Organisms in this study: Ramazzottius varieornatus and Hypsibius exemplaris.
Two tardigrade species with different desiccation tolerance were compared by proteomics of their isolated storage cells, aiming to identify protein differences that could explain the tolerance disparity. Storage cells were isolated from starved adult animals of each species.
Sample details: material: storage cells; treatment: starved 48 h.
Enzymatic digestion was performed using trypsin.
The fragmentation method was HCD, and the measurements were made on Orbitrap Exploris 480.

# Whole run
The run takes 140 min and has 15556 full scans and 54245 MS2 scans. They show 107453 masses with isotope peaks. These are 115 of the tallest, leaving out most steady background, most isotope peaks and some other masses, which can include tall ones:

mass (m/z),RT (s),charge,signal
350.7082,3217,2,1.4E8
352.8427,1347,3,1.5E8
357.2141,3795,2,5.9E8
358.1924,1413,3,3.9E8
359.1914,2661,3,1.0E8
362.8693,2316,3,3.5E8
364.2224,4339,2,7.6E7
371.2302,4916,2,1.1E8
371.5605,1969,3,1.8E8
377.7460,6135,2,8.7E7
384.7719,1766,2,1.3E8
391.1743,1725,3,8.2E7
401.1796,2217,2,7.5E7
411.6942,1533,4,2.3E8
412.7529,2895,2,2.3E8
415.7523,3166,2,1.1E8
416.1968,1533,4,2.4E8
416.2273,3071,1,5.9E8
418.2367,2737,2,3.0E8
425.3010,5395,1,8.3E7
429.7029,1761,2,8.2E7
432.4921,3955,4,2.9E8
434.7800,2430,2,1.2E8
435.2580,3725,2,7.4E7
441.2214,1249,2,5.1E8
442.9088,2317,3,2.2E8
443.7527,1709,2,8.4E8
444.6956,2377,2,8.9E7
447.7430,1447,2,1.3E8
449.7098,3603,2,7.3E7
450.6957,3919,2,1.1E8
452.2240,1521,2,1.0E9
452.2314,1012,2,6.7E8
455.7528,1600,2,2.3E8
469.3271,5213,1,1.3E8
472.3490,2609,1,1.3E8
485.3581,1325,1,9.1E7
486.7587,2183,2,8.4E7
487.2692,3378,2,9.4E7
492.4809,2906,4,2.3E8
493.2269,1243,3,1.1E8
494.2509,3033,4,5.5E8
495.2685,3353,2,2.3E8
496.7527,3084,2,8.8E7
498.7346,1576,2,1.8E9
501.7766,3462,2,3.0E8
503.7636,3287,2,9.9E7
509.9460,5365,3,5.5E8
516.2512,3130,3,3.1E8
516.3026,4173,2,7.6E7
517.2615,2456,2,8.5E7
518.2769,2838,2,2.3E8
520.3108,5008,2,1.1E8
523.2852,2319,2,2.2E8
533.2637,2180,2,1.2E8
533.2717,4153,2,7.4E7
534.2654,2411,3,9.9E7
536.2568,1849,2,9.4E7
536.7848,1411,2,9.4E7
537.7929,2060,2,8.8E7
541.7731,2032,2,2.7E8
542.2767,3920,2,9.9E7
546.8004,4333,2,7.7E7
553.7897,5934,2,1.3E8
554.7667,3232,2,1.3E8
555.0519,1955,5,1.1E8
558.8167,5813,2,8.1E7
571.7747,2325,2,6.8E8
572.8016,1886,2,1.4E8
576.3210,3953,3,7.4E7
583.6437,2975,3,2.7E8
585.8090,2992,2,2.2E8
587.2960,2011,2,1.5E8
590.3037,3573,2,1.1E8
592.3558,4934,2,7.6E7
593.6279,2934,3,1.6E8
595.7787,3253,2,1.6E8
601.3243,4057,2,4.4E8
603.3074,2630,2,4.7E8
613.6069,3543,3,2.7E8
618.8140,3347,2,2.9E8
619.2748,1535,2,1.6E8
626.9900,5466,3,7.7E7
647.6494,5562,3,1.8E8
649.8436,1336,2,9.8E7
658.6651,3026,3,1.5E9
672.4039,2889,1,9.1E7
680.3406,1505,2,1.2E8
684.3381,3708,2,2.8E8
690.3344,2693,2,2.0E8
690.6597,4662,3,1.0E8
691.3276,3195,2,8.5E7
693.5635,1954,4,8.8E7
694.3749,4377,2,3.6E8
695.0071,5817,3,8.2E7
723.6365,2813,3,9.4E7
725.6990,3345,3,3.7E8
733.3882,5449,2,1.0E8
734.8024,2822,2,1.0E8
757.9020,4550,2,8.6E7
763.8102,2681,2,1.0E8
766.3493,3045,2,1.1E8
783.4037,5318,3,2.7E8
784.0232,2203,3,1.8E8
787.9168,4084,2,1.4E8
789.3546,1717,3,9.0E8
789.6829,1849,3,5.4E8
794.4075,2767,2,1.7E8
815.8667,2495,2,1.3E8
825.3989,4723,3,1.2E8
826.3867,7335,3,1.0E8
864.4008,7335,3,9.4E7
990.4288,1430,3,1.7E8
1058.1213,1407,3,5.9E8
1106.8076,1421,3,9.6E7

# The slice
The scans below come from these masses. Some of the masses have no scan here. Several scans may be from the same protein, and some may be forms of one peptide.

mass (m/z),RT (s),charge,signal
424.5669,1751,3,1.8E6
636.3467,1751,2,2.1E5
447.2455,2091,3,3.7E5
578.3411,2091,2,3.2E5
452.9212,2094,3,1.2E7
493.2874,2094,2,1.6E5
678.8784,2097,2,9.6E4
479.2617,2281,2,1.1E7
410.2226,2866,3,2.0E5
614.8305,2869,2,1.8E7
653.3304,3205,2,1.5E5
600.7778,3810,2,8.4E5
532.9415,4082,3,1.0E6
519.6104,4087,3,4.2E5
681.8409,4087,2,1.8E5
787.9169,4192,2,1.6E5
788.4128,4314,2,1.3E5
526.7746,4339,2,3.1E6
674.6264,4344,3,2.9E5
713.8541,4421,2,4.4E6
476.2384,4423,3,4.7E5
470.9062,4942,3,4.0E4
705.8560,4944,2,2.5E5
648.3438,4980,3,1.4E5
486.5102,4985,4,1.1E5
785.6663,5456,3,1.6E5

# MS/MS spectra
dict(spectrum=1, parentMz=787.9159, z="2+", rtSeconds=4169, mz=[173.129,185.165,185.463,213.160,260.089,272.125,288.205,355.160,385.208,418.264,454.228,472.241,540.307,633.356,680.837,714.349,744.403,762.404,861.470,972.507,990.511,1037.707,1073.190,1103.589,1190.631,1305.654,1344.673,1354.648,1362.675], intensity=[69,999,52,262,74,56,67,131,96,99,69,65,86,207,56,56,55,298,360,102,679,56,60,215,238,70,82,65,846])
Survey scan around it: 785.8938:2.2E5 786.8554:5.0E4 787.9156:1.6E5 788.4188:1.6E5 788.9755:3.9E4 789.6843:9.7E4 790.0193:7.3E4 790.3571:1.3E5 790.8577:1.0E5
Best match: LVGDSIEVESQTGIK [99%]
Source protein: Vitellogenin domain-containing protein (RvY_01091-1, A0A1D1UL60)
Peaks accounted for: 185.165: a2 | 1362.675: y13 | 990.511: y9 | 861.470: y8 | 762.404: y7 | 213.160: b2 | 1190.631: y11 | 1103.589: y10 | 633.356: y6 | 972.507: y9-H2O | 418.264: y4 | 385.208: b4 | 1344.673: y13-H2O | 260.089: int. GDS | 1305.654: y12 | 454.228: b5-H2O | 472.241: b5 | 272.125: int. VGD

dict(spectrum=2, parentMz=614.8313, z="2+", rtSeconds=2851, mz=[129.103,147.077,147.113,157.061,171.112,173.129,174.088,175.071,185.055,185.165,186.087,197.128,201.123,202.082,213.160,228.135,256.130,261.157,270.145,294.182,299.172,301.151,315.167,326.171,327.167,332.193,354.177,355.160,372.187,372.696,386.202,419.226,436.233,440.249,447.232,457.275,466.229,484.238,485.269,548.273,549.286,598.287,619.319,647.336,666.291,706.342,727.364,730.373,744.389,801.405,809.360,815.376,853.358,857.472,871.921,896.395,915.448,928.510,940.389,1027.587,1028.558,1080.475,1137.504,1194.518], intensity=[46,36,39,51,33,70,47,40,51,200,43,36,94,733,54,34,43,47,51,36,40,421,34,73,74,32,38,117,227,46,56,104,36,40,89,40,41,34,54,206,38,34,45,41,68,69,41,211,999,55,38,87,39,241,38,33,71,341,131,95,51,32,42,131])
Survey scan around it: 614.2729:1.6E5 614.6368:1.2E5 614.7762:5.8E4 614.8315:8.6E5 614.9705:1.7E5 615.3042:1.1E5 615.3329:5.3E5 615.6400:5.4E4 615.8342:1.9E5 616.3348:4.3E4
Best match: SNVALPVESANK [99%]
Source protein: Vitellogenin domain-containing protein (RvY_01091-1, A0A1D1UL60)
Peaks accounted for: 744.389: y7 | 202.082: b2 | 301.151: b3 | 928.510: y9 | 857.472: y8 | 372.187: b4 | 548.273: y5 | 355.160: b4-NH3 | 419.226: y4 | 1027.587: y10 | 326.171: int. PVE | 485.269: b5 | 185.055: b2-NH3 | 261.157: y2 | 174.088: a2 | 372.696: y7(2+) | 129.103: y1-H2O | 186.087: int. AN | 647.336: y6 | 727.364: y7-NH3 | 457.275: a5 | 147.113: y1 | 354.177: b4-H2O | 197.128: int. PV | 315.167: y3-NH3 | 598.287: int. PVESAN | 484.238: int. PVESA | 171.112: int. VA | 332.193: y3

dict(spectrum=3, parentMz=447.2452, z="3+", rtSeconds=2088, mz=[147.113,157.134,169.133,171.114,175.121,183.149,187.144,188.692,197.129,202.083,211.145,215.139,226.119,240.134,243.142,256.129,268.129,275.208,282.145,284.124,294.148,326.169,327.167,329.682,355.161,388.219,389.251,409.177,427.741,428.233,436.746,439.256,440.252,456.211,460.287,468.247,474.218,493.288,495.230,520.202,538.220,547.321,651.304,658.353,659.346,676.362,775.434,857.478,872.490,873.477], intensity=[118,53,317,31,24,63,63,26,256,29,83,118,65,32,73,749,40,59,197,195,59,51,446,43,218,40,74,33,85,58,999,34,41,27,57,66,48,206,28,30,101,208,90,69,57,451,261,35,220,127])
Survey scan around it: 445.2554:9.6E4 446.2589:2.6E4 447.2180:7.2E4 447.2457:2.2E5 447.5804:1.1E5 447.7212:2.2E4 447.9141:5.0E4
Best match: SN(-17.03)VALPVESANKK [65%]; other [35%]
Source protein: Vitellogenin domain-containing protein (RvY_01091-1, A0A1D1UL60), if the peptide is right
Peaks accounted for: 436.746: y8(2+) | 256.129: a3 | 676.362: y6 | 327.167: a4 | 169.133: int. PV-CO | 775.434: y7 | 197.129: int. PV | 872.490: y8 | 355.161: b4 | 547.321: y5 | 493.288: y9(2+) | 284.124: b3 | 147.113: y1 | 427.741: y8-H2O(2+) | 211.145: int. LP | 389.251: y3 | 658.353: y6-H2O | 468.247: b5 | 183.149: int. LP-CO | 275.208: y2 | 428.233: y8-NH3(2+) | 460.287: y4 | 326.169: int. PVE | 329.682: y6-H2O(2+) | 440.252: a5 | 268.129: int. N(-17.03)VA | 388.219: y7(2+) | 439.256: int. LPVE | 171.114: int. VA

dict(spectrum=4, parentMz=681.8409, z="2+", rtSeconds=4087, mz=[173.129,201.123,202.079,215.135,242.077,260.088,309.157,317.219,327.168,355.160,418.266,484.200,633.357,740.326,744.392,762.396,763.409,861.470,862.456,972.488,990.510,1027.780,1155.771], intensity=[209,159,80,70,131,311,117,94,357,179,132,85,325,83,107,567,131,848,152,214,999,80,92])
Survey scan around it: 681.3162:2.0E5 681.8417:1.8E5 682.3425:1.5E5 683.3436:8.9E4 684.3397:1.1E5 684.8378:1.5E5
Compared with scan 1, the neutral mass is about 212.15 Da lighter. The peaks in common include that scan's y4, y6, y7, y8 and y9. Moved by the same mass: that scan's b5 to 260.088 (b3 here).
Best match: GDSIEVESQTGIK [99%]
Source protein: Vitellogenin domain-containing protein (RvY_01091-1, A0A1D1UL60)
Peaks accounted for: 990.510: y9 | 861.470: y8 | 762.396: y7 | 633.357: y6 | 260.088: b3 | 173.129: int. SI-CO | 355.160: b4-H2O | 201.123: int. SI | 418.266: y4 | 242.077: b3-H2O | 744.392: y7-H2O | 317.219: y3 | 484.200: b5-H2O

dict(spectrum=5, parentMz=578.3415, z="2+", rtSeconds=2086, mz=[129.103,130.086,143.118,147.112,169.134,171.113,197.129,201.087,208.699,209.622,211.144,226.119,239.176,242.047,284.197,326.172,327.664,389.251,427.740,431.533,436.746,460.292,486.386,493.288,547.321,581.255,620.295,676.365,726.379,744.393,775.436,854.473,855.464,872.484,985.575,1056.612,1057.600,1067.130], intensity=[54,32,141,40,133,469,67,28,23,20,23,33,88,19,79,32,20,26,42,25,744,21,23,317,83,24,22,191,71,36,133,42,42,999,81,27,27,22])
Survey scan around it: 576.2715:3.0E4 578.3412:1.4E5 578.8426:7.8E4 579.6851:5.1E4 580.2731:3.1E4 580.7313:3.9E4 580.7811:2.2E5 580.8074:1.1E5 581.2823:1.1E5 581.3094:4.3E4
Best match: VALPVESANKK [99%]
Source protein: Vitellogenin domain-containing protein (RvY_01091-1, A0A1D1UL60)
Peaks accounted for: 872.484: y8 | 436.746: y8(2+) | 171.113: b2 | 493.288: y9(2+) | 676.365: y6 | 143.118: a2 | 775.436: y7 | 169.134: int. PV-CO | 547.321: y5 | 985.575: y9 | 284.197: b3 | 197.129: int. PV | 129.103: y1-H2O | 427.740: y8-H2O(2+) | 854.473: y8-H2O | 855.464: y8-NH3 | 147.112: y1 | 130.086: y1-NH3 | 326.172: int. PVE | 1056.612: y10 | 389.251: y3 | 211.144: int. LP | 460.292: y4

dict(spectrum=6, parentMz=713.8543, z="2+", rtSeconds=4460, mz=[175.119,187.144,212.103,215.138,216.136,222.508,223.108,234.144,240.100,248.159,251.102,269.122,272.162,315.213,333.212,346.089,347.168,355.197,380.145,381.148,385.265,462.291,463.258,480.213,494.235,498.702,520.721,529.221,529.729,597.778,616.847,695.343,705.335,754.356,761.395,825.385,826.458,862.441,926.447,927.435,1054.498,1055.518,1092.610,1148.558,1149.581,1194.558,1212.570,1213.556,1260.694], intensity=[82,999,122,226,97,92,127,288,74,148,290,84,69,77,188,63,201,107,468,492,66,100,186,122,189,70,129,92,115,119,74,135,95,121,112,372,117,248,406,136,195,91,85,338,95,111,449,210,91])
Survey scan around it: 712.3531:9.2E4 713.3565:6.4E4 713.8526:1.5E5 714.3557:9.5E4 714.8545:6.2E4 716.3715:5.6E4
Best match: TLGTQTAM(+15.99)IFGDR [99%]
Source protein: Vitellogenin domain-containing protein (RvY_01091-1, A0A1D1UL60)
Peaks accounted for: 187.144: a2 | 1212.570: y11 | 926.447: y8 | 825.385: y7 | 862.441: y8-CH4SO | 215.138: b2 | 347.168: y3 | 1054.498: y9 | 494.235: y4 | 754.356: y6 | 597.778: y11-H2O(2+) | 761.395: y7-CH4SO | 1194.558: y11-H2O | 355.197: b4-H2O | 705.335: precursor-NH3(2+) | 175.119: y1 | 272.162: b3

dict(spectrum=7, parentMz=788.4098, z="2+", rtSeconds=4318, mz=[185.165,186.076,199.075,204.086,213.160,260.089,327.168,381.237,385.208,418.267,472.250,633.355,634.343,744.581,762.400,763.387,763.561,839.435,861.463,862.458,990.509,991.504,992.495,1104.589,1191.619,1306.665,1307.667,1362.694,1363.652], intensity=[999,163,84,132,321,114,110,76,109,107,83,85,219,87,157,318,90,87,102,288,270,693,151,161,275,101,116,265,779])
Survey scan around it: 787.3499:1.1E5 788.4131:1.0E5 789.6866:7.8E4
Against scan 1, this peptide measures about 0.99 Da heavier. The peaks in common include scan 1's b2, b4 and y4. Shifted by that mass: scan 1's y6 to 634.343, y7 to 763.387, y8 to 862.458, y9 to 991.504, y10 to 1104.589.
Best match: LVGDSIEVESQ(+0.98)TGIK [95%]
Source protein: Vitellogenin domain-containing protein (RvY_01091-1, A0A1D1UL60)
Peaks accounted for: 185.165: a2 | 1363.652: y13 | 991.504: y9 | 213.160: b2 | 763.387: y7 | 862.458: y8 | 1191.619: y11 | 634.343: y6 | 1104.589: y10 | 260.089: int. GDS | 385.208: b4 | 418.267: y4

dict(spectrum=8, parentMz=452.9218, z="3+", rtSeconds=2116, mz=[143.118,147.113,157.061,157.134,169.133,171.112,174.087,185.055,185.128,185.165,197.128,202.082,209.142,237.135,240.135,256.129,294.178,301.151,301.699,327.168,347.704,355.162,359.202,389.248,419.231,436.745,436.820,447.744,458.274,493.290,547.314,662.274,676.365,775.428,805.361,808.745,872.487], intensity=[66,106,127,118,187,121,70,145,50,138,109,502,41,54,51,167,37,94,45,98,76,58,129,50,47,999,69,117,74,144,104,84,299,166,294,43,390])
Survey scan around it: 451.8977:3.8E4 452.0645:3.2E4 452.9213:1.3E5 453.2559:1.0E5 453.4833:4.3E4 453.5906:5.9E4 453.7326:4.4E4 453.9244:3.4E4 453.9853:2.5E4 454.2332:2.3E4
Relative to scan 2, this peptide measures about 128.10 Da heavier. The peaks in common include that scan's b2, b3 and y1. Shifted by that mass: that scan's y2 to 389.248 (y3 here), y4 to 547.314 (y5 here), y5 to 676.365 (y6 here), y6 to 775.428 (y7 here), y7 to 872.487 (y8 here).
Best match: SNVALPVESANKK [99%]
Source protein: Vitellogenin domain-containing protein (RvY_01091-1, A0A1D1UL60)
Peaks accounted for: 436.745: y8(2+) | 202.082: b2 | 872.487: y8 | 676.365: y6 | 169.133: int. PV-CO | 775.428: y7 | 185.055: b2-NH3 | 493.290: y9(2+) | 171.112: int. VA | 157.134: int. AL-CO | 197.128: int. PV | 147.113: y1 | 547.314: y5 | 301.151: b3 | 174.087: a2 | 143.118: int. VA-CO | 355.162: b4-NH3 | 185.128: int. AL | 389.248: y3

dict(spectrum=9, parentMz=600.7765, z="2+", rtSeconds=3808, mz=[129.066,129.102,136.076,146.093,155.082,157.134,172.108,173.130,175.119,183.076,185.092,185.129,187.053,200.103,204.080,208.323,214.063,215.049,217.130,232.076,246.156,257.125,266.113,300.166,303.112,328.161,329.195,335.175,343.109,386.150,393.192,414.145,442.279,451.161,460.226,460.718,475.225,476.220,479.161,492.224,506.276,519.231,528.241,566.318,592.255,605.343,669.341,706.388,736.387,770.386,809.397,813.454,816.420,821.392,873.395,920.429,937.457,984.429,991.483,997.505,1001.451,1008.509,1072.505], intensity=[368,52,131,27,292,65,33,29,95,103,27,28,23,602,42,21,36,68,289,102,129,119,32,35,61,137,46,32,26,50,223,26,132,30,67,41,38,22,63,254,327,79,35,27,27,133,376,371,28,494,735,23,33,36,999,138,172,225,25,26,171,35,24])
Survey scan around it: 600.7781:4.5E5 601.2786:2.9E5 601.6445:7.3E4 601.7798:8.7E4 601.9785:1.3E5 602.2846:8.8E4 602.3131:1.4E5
Best match: AGAQCTYLM(+15.99)AR [99%]
Source protein: Vitellogenin domain-containing protein (RvY_01091-1, A0A1D1UL60)
Peaks accounted for: 873.395: y7 | 809.397: y7-CH4SO | 200.103: b3 | 770.386: y6 | 669.341: y5 | 706.388: y6-CH4SO | 129.066: b2 | 506.276: y4 | 492.224: y8-H2O(2+) | 984.429: y8-NH3 | 393.192: y3 | 937.457: y8-CH4SO | 1001.451: y8 | 328.161: b4 | 605.343: y5-CH4SO | 442.279: y4-CH4SO | 136.076: Imm-Y | 246.156: y2 | 257.125: int. GAQ | 232.076: int. QC | 175.119: y1 | 303.112: int. AQC | 329.195: y3-CH4SO | 204.080: int. QC-CO | 300.166: a4 | 528.241: y9-NH3(2+) | 172.108: a3 | 335.175: y5(2+) | 414.145: b5-NH3 | 1072.505: y9

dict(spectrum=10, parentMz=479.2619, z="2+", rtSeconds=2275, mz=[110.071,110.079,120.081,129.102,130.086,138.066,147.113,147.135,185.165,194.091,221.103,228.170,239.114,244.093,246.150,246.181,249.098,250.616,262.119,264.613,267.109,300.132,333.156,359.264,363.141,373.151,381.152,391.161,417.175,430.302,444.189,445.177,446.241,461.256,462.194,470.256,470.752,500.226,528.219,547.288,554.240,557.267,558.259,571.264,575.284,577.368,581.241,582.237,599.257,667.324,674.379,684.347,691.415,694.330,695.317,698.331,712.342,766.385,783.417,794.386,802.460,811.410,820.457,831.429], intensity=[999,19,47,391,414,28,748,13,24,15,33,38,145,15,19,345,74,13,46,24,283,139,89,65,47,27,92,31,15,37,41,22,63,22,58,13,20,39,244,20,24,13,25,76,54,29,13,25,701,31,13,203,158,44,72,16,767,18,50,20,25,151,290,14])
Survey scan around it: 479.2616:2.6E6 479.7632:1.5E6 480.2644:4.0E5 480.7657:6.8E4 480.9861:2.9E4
Best match: HENFALVK [99%]
Source protein: Vitellogenin domain-containing protein (RvY_01091-1, A0A1D1UL60)
Peaks accounted for: 110.071: Imm-H | 712.342: b6 | 147.113: y1 | 599.257: b5 | 130.086: y1-NH3 | 129.102: y1-H2O | 246.181: y2 | 820.457: y7 | 267.109: b2 | 528.219: b4 | 684.347: a6 | 691.415: y6 | 811.410: b7 | 239.114: a2 | 300.132: b5(2+) | 381.152: b3 | 333.156: int. NFA | 571.264: a5 | 249.098: b2-H2O | 695.317: b6-NH3 | 359.264: y3 | 446.241: int. NFAL | 783.417: a7 | 120.081: Imm-F | 363.141: b3-H2O | 262.119: int. NF | 694.330: b6-H2O | 500.226: a4 | 228.170: y2-H2O | 430.302: y4 | 391.161: int. ENF | 577.368: y5 | 373.151: int. ENF-H2O | 582.237: b5-NH3 | 264.613: b4(2+) | 470.752: precursor-NH3(2+) | 794.386: b7-NH3 | 244.093: int. EN | 470.256: precursor-H2O(2+) | 581.241: b5-H2O

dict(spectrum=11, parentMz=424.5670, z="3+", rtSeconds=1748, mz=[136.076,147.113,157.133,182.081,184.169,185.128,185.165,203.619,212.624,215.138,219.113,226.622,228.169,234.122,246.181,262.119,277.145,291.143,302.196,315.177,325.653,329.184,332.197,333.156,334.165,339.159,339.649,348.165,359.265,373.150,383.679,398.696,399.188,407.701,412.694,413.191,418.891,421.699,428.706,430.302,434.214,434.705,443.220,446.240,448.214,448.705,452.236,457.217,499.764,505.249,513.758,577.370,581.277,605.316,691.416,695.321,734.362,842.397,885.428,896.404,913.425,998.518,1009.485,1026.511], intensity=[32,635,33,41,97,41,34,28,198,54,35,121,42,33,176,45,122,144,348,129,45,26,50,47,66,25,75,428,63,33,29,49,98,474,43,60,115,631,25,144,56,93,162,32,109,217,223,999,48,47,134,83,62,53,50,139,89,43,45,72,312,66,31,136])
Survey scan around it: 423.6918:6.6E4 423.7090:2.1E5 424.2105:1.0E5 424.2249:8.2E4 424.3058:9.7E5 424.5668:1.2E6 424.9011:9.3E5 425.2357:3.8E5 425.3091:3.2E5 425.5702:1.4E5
Relative to scan 10, the neutral mass is about 314.17 Da heavier. The peaks in common include scan 10's y1, y2, y3, y4, y5 and y6. Moved by the same mass, divided by the ion's charge: scan 10's b2 to 581.277 (b5 here), b3 to 695.321 (b6 here), b4 to 842.397 (b7 here), b4(2+) to 421.699 (b7(2+) here), b5 to 913.425 (b8 here).
Best match: GTRHENFALVK [99%]
Source protein: Vitellogenin domain-containing protein (RvY_01091-1, A0A1D1UL60)
Peaks accounted for: 457.217: b8(2+) | 147.113: y1 | 421.699: b7(2+) | 348.165: b6(2+) | 913.425: b8 | 452.236: b4 | 448.705: b8-NH3(2+) | 246.181: y2 | 291.143: b5(2+) | 430.302: y4 | 695.321: b6 | 1026.511: b9 | 513.758: b9(2+) | 315.177: b3 | 226.622: b4(2+) | 418.891: precursor-NH3(3+) | 448.214: b8-H2O(2+) | 577.370: y5 | 339.649: b6-NH3(2+) | 896.404: b8-NH3 | 998.518: a9 | 359.265: y3 | 581.277: b5 | 691.416: y6 | 332.197: int. FAL | 333.156: int. NFA | 505.249: b9-NH3(2+) | 262.119: int. NF | 885.428: a8 | 412.694: b7-H2O(2+) | 842.397: b7 | 228.169: y2-H2O | 185.128: int. AL | 219.113: int. FA | 234.122: int. NF-CO | 157.133: int. AL-CO | 446.240: int. NFAL | 1009.485: b9-NH3 | 339.159: b6-H2O(2+)

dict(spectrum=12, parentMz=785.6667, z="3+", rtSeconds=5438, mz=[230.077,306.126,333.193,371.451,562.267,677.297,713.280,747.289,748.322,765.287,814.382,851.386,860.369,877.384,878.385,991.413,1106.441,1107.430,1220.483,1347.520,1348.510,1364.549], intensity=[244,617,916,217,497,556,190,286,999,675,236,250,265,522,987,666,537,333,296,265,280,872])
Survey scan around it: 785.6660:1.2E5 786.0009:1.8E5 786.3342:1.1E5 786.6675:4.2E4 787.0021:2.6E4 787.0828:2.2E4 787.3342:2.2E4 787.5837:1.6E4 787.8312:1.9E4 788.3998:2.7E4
Best match: M(+15.99)WGESTGLLGSNDNEADNDWK [95%]; MW(+15.99)GESTGLLGSNDNEADNDWK [5%]
Source protein: Vitellogenin domain-containing protein (RvY_01091-1, A0A1D1UL60)
Peaks accounted for (first sequence): 748.322: y6 | 878.385: b8 | 333.193: y2 | 1364.549: y12 | 765.287: b7 | 991.413: y8 | 306.126: a2 | 677.297: y5 | 1106.441: y9 | 877.384: y7 | 562.267: y4 | 1220.483: y10 | 747.289: b7-H2O | 1347.520: y12-NH3 | 860.369: b8-H2O | 230.077: int. ND

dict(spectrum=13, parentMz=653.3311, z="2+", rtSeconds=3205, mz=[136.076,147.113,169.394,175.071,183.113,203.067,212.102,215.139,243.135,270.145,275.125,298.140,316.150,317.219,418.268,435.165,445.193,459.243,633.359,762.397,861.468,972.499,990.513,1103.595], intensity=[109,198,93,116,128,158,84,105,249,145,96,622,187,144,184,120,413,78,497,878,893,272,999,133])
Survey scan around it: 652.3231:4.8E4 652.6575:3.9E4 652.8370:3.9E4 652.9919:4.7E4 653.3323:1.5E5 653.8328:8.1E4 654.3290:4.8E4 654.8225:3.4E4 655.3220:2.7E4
Relative to scan 4, the neutral mass is about 57.02 Da lighter. Shared peaks include scan 4's y3, y4, y6, y7, y8 and y9. Shifted by that mass: scan 4's b3 to 203.067 (b2 here).
Best match: DSIEVESQTGIK [99%]
Source protein: Vitellogenin domain-containing protein (RvY_01091-1, A0A1D1UL60)
Peaks accounted for: 990.513: y9 | 861.468: y8 | 762.397: y7 | 298.140: b3-H2O | 633.359: y6 | 445.193: b4 | 972.499: y9-H2O | 243.135: int. IE | 147.113: y1 | 316.150: b3 | 418.268: y4 | 203.067: b2 | 317.219: y3 | 1103.595: y10 | 175.071: a2 | 215.139: int. IE-CO

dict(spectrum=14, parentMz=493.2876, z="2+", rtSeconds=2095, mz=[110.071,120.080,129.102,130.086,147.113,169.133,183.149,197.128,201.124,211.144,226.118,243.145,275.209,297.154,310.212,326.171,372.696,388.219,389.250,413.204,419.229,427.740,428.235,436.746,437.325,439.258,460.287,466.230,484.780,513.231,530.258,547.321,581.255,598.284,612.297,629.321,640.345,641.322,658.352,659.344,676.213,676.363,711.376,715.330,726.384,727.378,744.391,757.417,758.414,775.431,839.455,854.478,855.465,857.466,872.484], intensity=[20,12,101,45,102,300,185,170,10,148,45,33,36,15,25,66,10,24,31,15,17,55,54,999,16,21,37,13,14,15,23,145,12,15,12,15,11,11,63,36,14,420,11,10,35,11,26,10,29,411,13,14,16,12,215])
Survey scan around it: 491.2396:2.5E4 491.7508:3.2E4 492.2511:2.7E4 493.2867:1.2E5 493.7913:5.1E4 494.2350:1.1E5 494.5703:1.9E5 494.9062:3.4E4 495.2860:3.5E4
Against scan 5, the neutral mass is about 170.11 Da lighter. The peaks in common include that scan's y1, y3, y4, y5, y6, y7, y8 and y8(2+).
Best match: LPVESANKK [99%]
Source protein: Vitellogenin domain-containing protein (RvY_01091-1, A0A1D1UL60)
Peaks accounted for: 436.746: y8(2+) | 676.363: y6 | 775.431: y7 | 169.133: int. PV-CO | 872.484: y8 | 183.149: a2 | 197.128: int. PV | 211.144: b2 | 547.321: y5 | 147.113: y1 | 129.102: y1-H2O | 326.171: int. PVE | 658.352: y6-H2O | 427.740: y8-H2O(2+) | 428.235: y8-NH3(2+) | 130.086: y1-NH3 | 460.287: y4 | 275.209: y2 | 243.145: int. NK | 389.250: y3 | 310.212: b3 | 388.219: y7(2+) | 439.258: b4 | 855.465: y8-NH3 | 413.204: int. PVES | 598.284: int. PVESAN | 854.478: y8-H2O | 839.455: b8 | 757.417: y7-H2O

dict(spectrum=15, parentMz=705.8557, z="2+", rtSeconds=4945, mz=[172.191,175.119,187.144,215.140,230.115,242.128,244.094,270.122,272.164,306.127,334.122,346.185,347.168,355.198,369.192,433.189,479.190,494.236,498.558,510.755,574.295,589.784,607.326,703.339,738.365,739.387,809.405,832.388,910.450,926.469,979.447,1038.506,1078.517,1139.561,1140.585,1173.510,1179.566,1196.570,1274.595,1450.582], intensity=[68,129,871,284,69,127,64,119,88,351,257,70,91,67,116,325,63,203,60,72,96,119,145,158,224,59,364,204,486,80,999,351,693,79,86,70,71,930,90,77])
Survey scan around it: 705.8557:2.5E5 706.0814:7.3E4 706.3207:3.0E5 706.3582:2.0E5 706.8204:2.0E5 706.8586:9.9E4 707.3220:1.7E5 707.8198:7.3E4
Against scan 6, this peptide measures about 16.00 Da lighter. Shared peaks include that scan's b2, b3, y1, y3 and y4. Shifted by that mass: scan 6's y6 to 738.365, y7 to 809.405, y8 to 910.450, y9 to 1038.506, y11 to 1196.570.
Best match: TLGTQTAMIFGDR [99%]
Source protein: Vitellogenin domain-containing protein (RvY_01091-1, A0A1D1UL60)
Peaks accounted for: 1196.570: y11 | 187.144: a2 | 910.450: y8 | 809.405: y7 | 1038.506: y9 | 215.140: b2 | 738.365: y6 | 494.236: y4 | 607.326: y5 | 175.119: y1 | 589.784: y11-H2O(2+) | 347.168: y3 | 272.164: b3 | 1139.561: y10 | 510.755: y9-H2O(2+) | 1179.566: y11-NH3 | 230.115: int. TQ | 355.198: b4-H2O
Likely interfering peptide: M(+15.99)WVFEEEVNGR, charge 2, m/z 706.32; its peaks: 334.122: b2 | 346.185: y3 | 433.189: b3 | 574.295: y5 | 703.339: y6 | 832.388: y7 | 979.447: y8 | 1078.517: y9

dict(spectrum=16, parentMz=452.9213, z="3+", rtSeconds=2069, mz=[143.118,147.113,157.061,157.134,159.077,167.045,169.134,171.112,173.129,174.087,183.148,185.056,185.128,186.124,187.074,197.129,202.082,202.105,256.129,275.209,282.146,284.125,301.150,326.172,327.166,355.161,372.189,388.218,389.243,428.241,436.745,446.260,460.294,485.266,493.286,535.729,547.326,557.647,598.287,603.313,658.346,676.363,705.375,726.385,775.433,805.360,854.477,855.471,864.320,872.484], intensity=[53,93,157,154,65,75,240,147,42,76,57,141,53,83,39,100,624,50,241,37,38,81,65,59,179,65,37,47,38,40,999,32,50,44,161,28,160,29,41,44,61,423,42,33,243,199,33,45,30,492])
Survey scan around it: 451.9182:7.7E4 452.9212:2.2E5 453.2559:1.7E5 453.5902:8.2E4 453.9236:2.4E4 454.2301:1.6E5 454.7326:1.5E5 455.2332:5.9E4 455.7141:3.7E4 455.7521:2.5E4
Same precursor as scan 8. Shared peaks include that scan's b3, y1, y5, y6, y7, y8, y8(2+) and y9(2+).
Best match: SNVALPVESANKK [99%]
Source protein: Vitellogenin domain-containing protein (RvY_01091-1, A0A1D1UL60)
Peaks accounted for: 436.745: y8(2+) | 202.082: b2 | 872.484: y8 | 676.363: y6 | 775.433: y7 | 169.134: int. PV-CO | 493.286: y9(2+) | 547.326: y5 | 157.134: int. AL-CO | 171.112: int. VA | 185.056: b2-NH3 | 197.129: int. PV | 147.113: y1 | 284.125: b3-NH3 | 174.087: a2 | 301.150: b3 | 159.077: int. SA | 355.161: b4-NH3 | 658.346: y6-H2O | 326.172: int. PVE | 143.118: int. VA-CO | 185.128: int. AL | 460.294: y4 | 388.218: y7(2+) | 485.266: b5 | 598.287: int. PVESAN | 372.189: b4 | 275.209: y2 | 854.477: y8-H2O

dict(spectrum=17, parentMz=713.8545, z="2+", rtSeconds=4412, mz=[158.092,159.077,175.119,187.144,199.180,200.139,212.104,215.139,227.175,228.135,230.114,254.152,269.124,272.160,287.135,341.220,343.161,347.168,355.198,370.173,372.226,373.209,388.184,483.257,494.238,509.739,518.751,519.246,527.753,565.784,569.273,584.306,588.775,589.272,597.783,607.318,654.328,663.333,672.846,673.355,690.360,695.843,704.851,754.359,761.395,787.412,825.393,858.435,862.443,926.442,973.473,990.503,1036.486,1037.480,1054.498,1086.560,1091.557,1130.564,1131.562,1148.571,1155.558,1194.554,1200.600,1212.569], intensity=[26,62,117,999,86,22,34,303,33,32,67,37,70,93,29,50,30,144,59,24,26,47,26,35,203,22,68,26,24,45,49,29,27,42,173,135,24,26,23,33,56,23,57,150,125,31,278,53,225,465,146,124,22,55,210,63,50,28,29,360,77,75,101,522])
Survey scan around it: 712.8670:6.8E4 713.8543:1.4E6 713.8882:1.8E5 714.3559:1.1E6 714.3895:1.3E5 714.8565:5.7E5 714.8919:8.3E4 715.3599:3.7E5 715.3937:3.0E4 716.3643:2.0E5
The same precursor as scan 6. Shared peaks include that scan's y1, y3, y4, y6, y7, y8, y9 and y11.
Best match: TLGTQTAM(+15.99)IFGDR [99%]
Source protein: Vitellogenin domain-containing protein (RvY_01091-1, A0A1D1UL60)
Peaks accounted for: 187.144: a2 | 1212.569: y11 | 926.442: y8 | 1148.571: y11-CH4SO | 215.139: b2 | 825.393: y7 | 862.443: y8-CH4SO | 1054.498: y9 | 494.238: y4 | 597.783: y11-H2O(2+) | 754.359: y6 | 347.168: y3 | 607.318: y5 | 761.395: y7-CH4SO | 990.503: y9-CH4SO | 175.119: y1 | 272.160: b3 | 1155.558: y10 | 1194.554: y11-H2O | 269.124: int. GTQ-H2O | 518.751: y9-H2O(2+) | 230.114: int. TQ | 159.077: int. GT | 355.198: b4-H2O | 704.851: precursor-H2O(2+) | 690.360: y6-CH4SO | 1037.480: y9-NH3 | 1091.557: y10-CH4SO | 569.273: y10-H2O(2+) | 373.209: b4 | 254.152: b3-H2O | 483.257: b5-H2O | 212.104: int. TQ-H2O | 673.355: b7 | 287.135: int. GTQ | 584.306: b6-H2O | 388.184: int. GTQT | 663.333: y12(2+) | 158.092: y1-NH3 | 519.246: y9-NH3(2+) | 654.328: y12-H2O(2+) | 527.753: y9(2+) | 1036.486: y9-H2O

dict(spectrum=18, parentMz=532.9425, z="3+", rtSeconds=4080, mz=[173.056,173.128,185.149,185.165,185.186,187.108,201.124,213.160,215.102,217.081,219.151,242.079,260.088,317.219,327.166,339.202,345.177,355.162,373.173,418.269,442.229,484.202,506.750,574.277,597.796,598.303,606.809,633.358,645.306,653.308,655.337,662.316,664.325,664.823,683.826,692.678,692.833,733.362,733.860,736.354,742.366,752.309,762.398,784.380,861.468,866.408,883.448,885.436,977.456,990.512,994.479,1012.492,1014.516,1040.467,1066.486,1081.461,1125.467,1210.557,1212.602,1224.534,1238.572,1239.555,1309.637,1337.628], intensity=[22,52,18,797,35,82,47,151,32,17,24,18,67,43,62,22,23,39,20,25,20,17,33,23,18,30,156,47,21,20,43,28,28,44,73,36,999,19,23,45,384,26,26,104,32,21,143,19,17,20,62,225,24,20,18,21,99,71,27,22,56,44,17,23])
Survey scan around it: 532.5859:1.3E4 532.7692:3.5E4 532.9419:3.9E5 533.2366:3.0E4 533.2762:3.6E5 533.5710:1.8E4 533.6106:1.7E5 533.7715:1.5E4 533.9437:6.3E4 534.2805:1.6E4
Relative to scan 1, the neutral mass is about 21.99 Da heavier. Recurring here: that scan's b2, y4 and y6. Moved by the same mass: scan 1's y7 to 784.380, y8 to 883.448, y9 to 1012.492, y11 to 1212.602.
Best match: LVGDSIEVESQTGIK, carrying a sodium ion in place of a proton (+21.982 Da) at an undetermined site [90%]
Source protein: Vitellogenin domain-containing protein (RvY_01091-1, A0A1D1UL60)
Peaks accounted for: 692.833: y13(2+) | 185.165: a2 | 742.366: y14(2+) | 1012.492: y9 | 606.809: y11(2+) | 213.160: b2 | 883.448: y8 | 784.380: y7 | 683.826: y13-H2O(2+) | 260.088: int. GDS | 994.479: y9-H2O | 633.358: y6 | 201.124: y4-NH3(2+) | 664.823: y12(2+) iso1 | 317.219: y3 | 506.750: y9(2+) | 664.325: y12(2+) | 1212.602: y11 | 418.269: y4 | 1337.628: b13 | 733.860: y14-NH3(2+) | 173.056: int. GD | 373.173: int. GDSI | 442.229: y8(2+) | 733.362: y14-H2O(2+) | 242.079: int. GDS-H2O | 1309.637: y12-H2O

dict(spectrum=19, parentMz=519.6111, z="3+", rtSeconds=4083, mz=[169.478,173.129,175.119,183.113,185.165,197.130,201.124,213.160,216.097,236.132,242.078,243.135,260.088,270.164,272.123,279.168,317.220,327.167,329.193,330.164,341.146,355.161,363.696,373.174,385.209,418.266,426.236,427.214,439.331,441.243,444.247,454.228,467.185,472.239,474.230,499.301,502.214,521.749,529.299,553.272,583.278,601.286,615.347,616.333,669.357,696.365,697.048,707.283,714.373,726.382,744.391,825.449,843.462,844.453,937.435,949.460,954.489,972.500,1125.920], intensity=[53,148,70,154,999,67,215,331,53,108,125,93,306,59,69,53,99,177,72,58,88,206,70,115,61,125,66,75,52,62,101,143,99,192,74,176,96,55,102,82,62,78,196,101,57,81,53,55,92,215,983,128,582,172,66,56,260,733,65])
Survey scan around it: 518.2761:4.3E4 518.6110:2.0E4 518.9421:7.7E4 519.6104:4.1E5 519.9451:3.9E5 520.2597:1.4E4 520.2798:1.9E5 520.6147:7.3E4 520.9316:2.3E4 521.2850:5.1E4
Compared with scan 1, the neutral mass is about 18.01 Da lighter. Recurring here: that scan's b2, b4, b5 and y4. Shifted by that mass: that scan's y6 to 615.347, y7 to 744.391, y8 to 843.462, y9 to 972.500.
Best match: LVGDSIEVES(-18.01)QTGIK [75%]; LVGDSIEVE(-18.01)SQTGIK [10%]
Source protein: Vitellogenin domain-containing protein (RvY_01091-1, A0A1D1UL60)
Peaks accounted for (first sequence): 185.165: a2 | 744.391: y7 | 972.500: y9 | 843.462: y8 | 213.160: b2 | 260.088: int. GDS | 954.489: y9-H2O | 201.124: y4-NH3(2+) | 726.382: y7-H2O | 615.347: y6 | 472.239: b5 | 454.228: b5-H2O | 825.449: y8-H2O | 418.266: y4 | 242.078: int. GDS-H2O | 373.174: int. GDSI | 529.299: y5-NH3 | 444.247: a5 | 317.220: y3 | 243.135: int. IE | 714.373: b7 | 696.365: b7-H2O | 363.696: y7-H2O(2+) | 272.123: int. VGD | 385.209: b4 | 330.164: int. SIE

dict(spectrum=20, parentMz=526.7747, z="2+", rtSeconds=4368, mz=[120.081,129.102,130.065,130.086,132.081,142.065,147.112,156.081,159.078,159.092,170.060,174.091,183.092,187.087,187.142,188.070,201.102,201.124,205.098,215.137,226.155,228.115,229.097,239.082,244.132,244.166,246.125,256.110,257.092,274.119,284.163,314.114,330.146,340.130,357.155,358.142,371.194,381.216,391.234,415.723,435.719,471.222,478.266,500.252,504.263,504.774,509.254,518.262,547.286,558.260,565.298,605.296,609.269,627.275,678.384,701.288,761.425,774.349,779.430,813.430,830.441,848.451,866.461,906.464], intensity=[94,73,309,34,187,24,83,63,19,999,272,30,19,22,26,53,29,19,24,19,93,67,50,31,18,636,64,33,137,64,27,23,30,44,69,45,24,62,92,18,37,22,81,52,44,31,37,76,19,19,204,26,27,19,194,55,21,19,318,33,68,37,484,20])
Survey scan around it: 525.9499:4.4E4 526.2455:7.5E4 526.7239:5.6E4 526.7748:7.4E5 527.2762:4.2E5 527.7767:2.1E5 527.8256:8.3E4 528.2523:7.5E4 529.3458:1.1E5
Best match: WSTLSSFPK [99%]
Source protein: Vitellogenin domain-containing protein (RvY_01091-1, A0A1D1UL60)
Peaks accounted for: 159.092: Imm-W | 244.166: y2 | 866.461: y8 | 779.430: y7 | 565.298: y5 | 678.384: y6 | 120.081: Imm-F | 226.155: y2-H2O | 391.234: y3 | 147.112: y1 | 478.266: y4 | 518.262: precursor-NH3(2+) | 129.102: y1-H2O | 357.155: b3-H2O | 274.119: b2 | 246.125: a2 | 381.216: y7-H2O(2+) | 848.451: y8-H2O | 130.086: y1-NH3 | 256.110: b2-H2O | 187.142: int. TL-CO | 761.425: y7-H2O | 547.286: y5-H2O | 201.124: int. LS | 215.137: int. TL

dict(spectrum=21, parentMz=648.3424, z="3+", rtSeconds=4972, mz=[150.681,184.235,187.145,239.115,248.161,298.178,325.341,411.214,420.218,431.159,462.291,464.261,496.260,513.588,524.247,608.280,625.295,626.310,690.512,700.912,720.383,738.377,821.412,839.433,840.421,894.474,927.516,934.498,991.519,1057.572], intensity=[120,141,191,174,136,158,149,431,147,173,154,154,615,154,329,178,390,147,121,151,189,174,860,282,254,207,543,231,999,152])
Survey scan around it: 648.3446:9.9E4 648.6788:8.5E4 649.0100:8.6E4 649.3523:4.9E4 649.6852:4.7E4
Best match: THDGITLTLPDM(+15.99)AVTITK [99%]
Source protein: Vitellogenin domain-containing protein (RvY_01091-1, A0A1D1UL60)
Peaks accounted for: 991.519: y9 | 821.412: b8-H2O | 496.260: y9(2+) | 927.516: y9-CH4SO | 411.214: b8-H2O(2+) | 625.295: b6 | 524.247: b5 | 839.433: b8 | 934.498: b9-H2O | 894.474: y8 | 239.115: b2 | 738.377: b7 | 431.159: int. PDM(+15.99)A | 464.261: y9-CH4SO(2+) | 462.291: y4 | 420.218: b8(2+) | 248.161: y2

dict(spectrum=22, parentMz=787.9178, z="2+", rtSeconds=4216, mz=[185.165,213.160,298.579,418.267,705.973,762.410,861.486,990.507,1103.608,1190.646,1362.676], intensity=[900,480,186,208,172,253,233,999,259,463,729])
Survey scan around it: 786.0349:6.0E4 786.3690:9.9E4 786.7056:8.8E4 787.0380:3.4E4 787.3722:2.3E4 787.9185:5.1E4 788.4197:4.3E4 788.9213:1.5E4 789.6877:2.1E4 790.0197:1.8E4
Same precursor as scan 1. The peaks in common include scan 1's b2, y4, y7, y9, y10, y11 and y13.
Best match: LVGDSIEVESQTGIK [90%]
Source protein: Vitellogenin domain-containing protein (RvY_01091-1, A0A1D1UL60)
Peaks accounted for: 990.507: y9 | 185.165: a2 | 1362.676: y13 | 213.160: b2 | 1190.646: y11 | 1103.608: y10 | 762.410: y7 | 418.267: y4

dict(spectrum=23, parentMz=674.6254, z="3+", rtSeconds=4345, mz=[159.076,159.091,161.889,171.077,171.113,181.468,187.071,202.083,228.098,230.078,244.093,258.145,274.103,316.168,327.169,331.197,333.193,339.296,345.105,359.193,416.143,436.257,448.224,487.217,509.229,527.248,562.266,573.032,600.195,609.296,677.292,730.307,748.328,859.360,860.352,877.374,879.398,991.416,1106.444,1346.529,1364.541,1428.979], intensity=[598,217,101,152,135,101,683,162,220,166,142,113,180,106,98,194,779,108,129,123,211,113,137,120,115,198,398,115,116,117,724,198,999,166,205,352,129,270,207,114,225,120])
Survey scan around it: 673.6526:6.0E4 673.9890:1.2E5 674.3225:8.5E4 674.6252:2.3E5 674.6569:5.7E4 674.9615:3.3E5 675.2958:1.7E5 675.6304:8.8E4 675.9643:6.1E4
Against scan 12, this peptide measures about 333.12 Da lighter. The peaks in common include that scan's y2, y4, y5, y6, y7, y8, y9 and y12.
Best match: GESTGLLGSNDNEADNDWK [99%]
Source protein: Vitellogenin domain-containing protein (RvY_01091-1, A0A1D1UL60)
Peaks accounted for: 748.328: y6 | 333.193: y2 | 677.292: y5 | 187.071: b2 | 159.076: a2 | 562.266: y4 | 877.374: y7 | 991.416: y8 | 1364.541: y12 | 159.091: Imm-W | 416.143: int. ADND | 1106.444: y9 | 860.352: y7-NH3 | 527.248: b6-H2O | 274.103: b3 | 230.078: int. ND | 859.360: y7-H2O | 202.083: int. SN | 244.093: int. NE | 448.224: y3 | 171.113: int. GL | 345.105: int. DND | 359.193: int. STGL | 1346.529: y12-H2O | 258.145: int. LGS | 316.168: y2-NH3

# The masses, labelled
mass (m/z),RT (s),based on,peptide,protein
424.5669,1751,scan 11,GTRHENFALVK,Vitellogenin domain-containing protein (A0A1D1UL60)
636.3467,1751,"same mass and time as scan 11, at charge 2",GTRHENFALVK,Vitellogenin domain-containing protein (A0A1D1UL60)
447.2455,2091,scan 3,SN(-17.03)VALPVESANKK (uncertain),"Vitellogenin domain-containing protein (A0A1D1UL60), if the peptide is right"
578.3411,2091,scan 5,VALPVESANKK,Vitellogenin domain-containing protein (A0A1D1UL60)
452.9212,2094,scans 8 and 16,SNVALPVESANKK,Vitellogenin domain-containing protein (A0A1D1UL60)
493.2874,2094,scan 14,LPVESANKK,Vitellogenin domain-containing protein (A0A1D1UL60)
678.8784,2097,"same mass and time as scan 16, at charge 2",SNVALPVESANKK,Vitellogenin domain-containing protein (A0A1D1UL60)
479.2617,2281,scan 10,HENFALVK,Vitellogenin domain-containing protein (A0A1D1UL60)
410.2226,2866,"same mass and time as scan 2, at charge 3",SNVALPVESANK,Vitellogenin domain-containing protein (A0A1D1UL60)
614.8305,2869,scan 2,SNVALPVESANK,Vitellogenin domain-containing protein (A0A1D1UL60)
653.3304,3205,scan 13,DSIEVESQTGIK,Vitellogenin domain-containing protein (A0A1D1UL60)
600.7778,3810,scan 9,AGAQCTYLM(+15.99)AR,Vitellogenin domain-containing protein (A0A1D1UL60)
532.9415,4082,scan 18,LVGDSIEVESQTGIK with a sodium ion in place of a proton (+21.982 Da); the site is not settled,Vitellogenin domain-containing protein (A0A1D1UL60)
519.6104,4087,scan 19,LVGDSIEVES(-18.01)QTGIK (site uncertain),Vitellogenin domain-containing protein (A0A1D1UL60)
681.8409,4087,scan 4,GDSIEVESQTGIK,Vitellogenin domain-containing protein (A0A1D1UL60)
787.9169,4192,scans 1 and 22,LVGDSIEVESQTGIK,Vitellogenin domain-containing protein (A0A1D1UL60)
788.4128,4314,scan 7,LVGDSIEVESQ(+0.98)TGIK,Vitellogenin domain-containing protein (A0A1D1UL60)
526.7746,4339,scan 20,WSTLSSFPK,Vitellogenin domain-containing protein (A0A1D1UL60)
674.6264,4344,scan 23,GESTGLLGSNDNEADNDWK,Vitellogenin domain-containing protein (A0A1D1UL60)
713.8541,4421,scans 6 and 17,TLGTQTAM(+15.99)IFGDR,Vitellogenin domain-containing protein (A0A1D1UL60)
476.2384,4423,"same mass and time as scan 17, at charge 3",TLGTQTAM(+15.99)IFGDR,Vitellogenin domain-containing protein (A0A1D1UL60)
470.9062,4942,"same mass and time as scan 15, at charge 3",TLGTQTAMIFGDR,Vitellogenin domain-containing protein (A0A1D1UL60)
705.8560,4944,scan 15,TLGTQTAMIFGDR,Vitellogenin domain-containing protein (A0A1D1UL60)
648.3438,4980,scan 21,THDGITLTLPDM(+15.99)AVTITK,Vitellogenin domain-containing protein (A0A1D1UL60)
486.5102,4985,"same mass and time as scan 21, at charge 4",THDGITLTLPDM(+15.99)AVTITK,Vitellogenin domain-containing protein (A0A1D1UL60)
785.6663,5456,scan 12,M(+15.99)WGESTGLLGSNDNEADNDWK (site uncertain),Vitellogenin domain-containing protein (A0A1D1UL60)

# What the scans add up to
- Scans 1, 2, 4, 5, 6, 7, 8, 9, 10, 11, 12, 13, 14, 15, 16, 17, 18, 19, 20, 21, 22 and 23: 15 peptides of Vitellogenin domain-containing protein (RvY_01091-1, A0A1D1UL60). These scans cover residues 2675-2683, 2685-2697, 2712-2751, 2762-2774, 2779-2793 and 2811-2831 of its 3233 residues. Scan 3 may belong here too.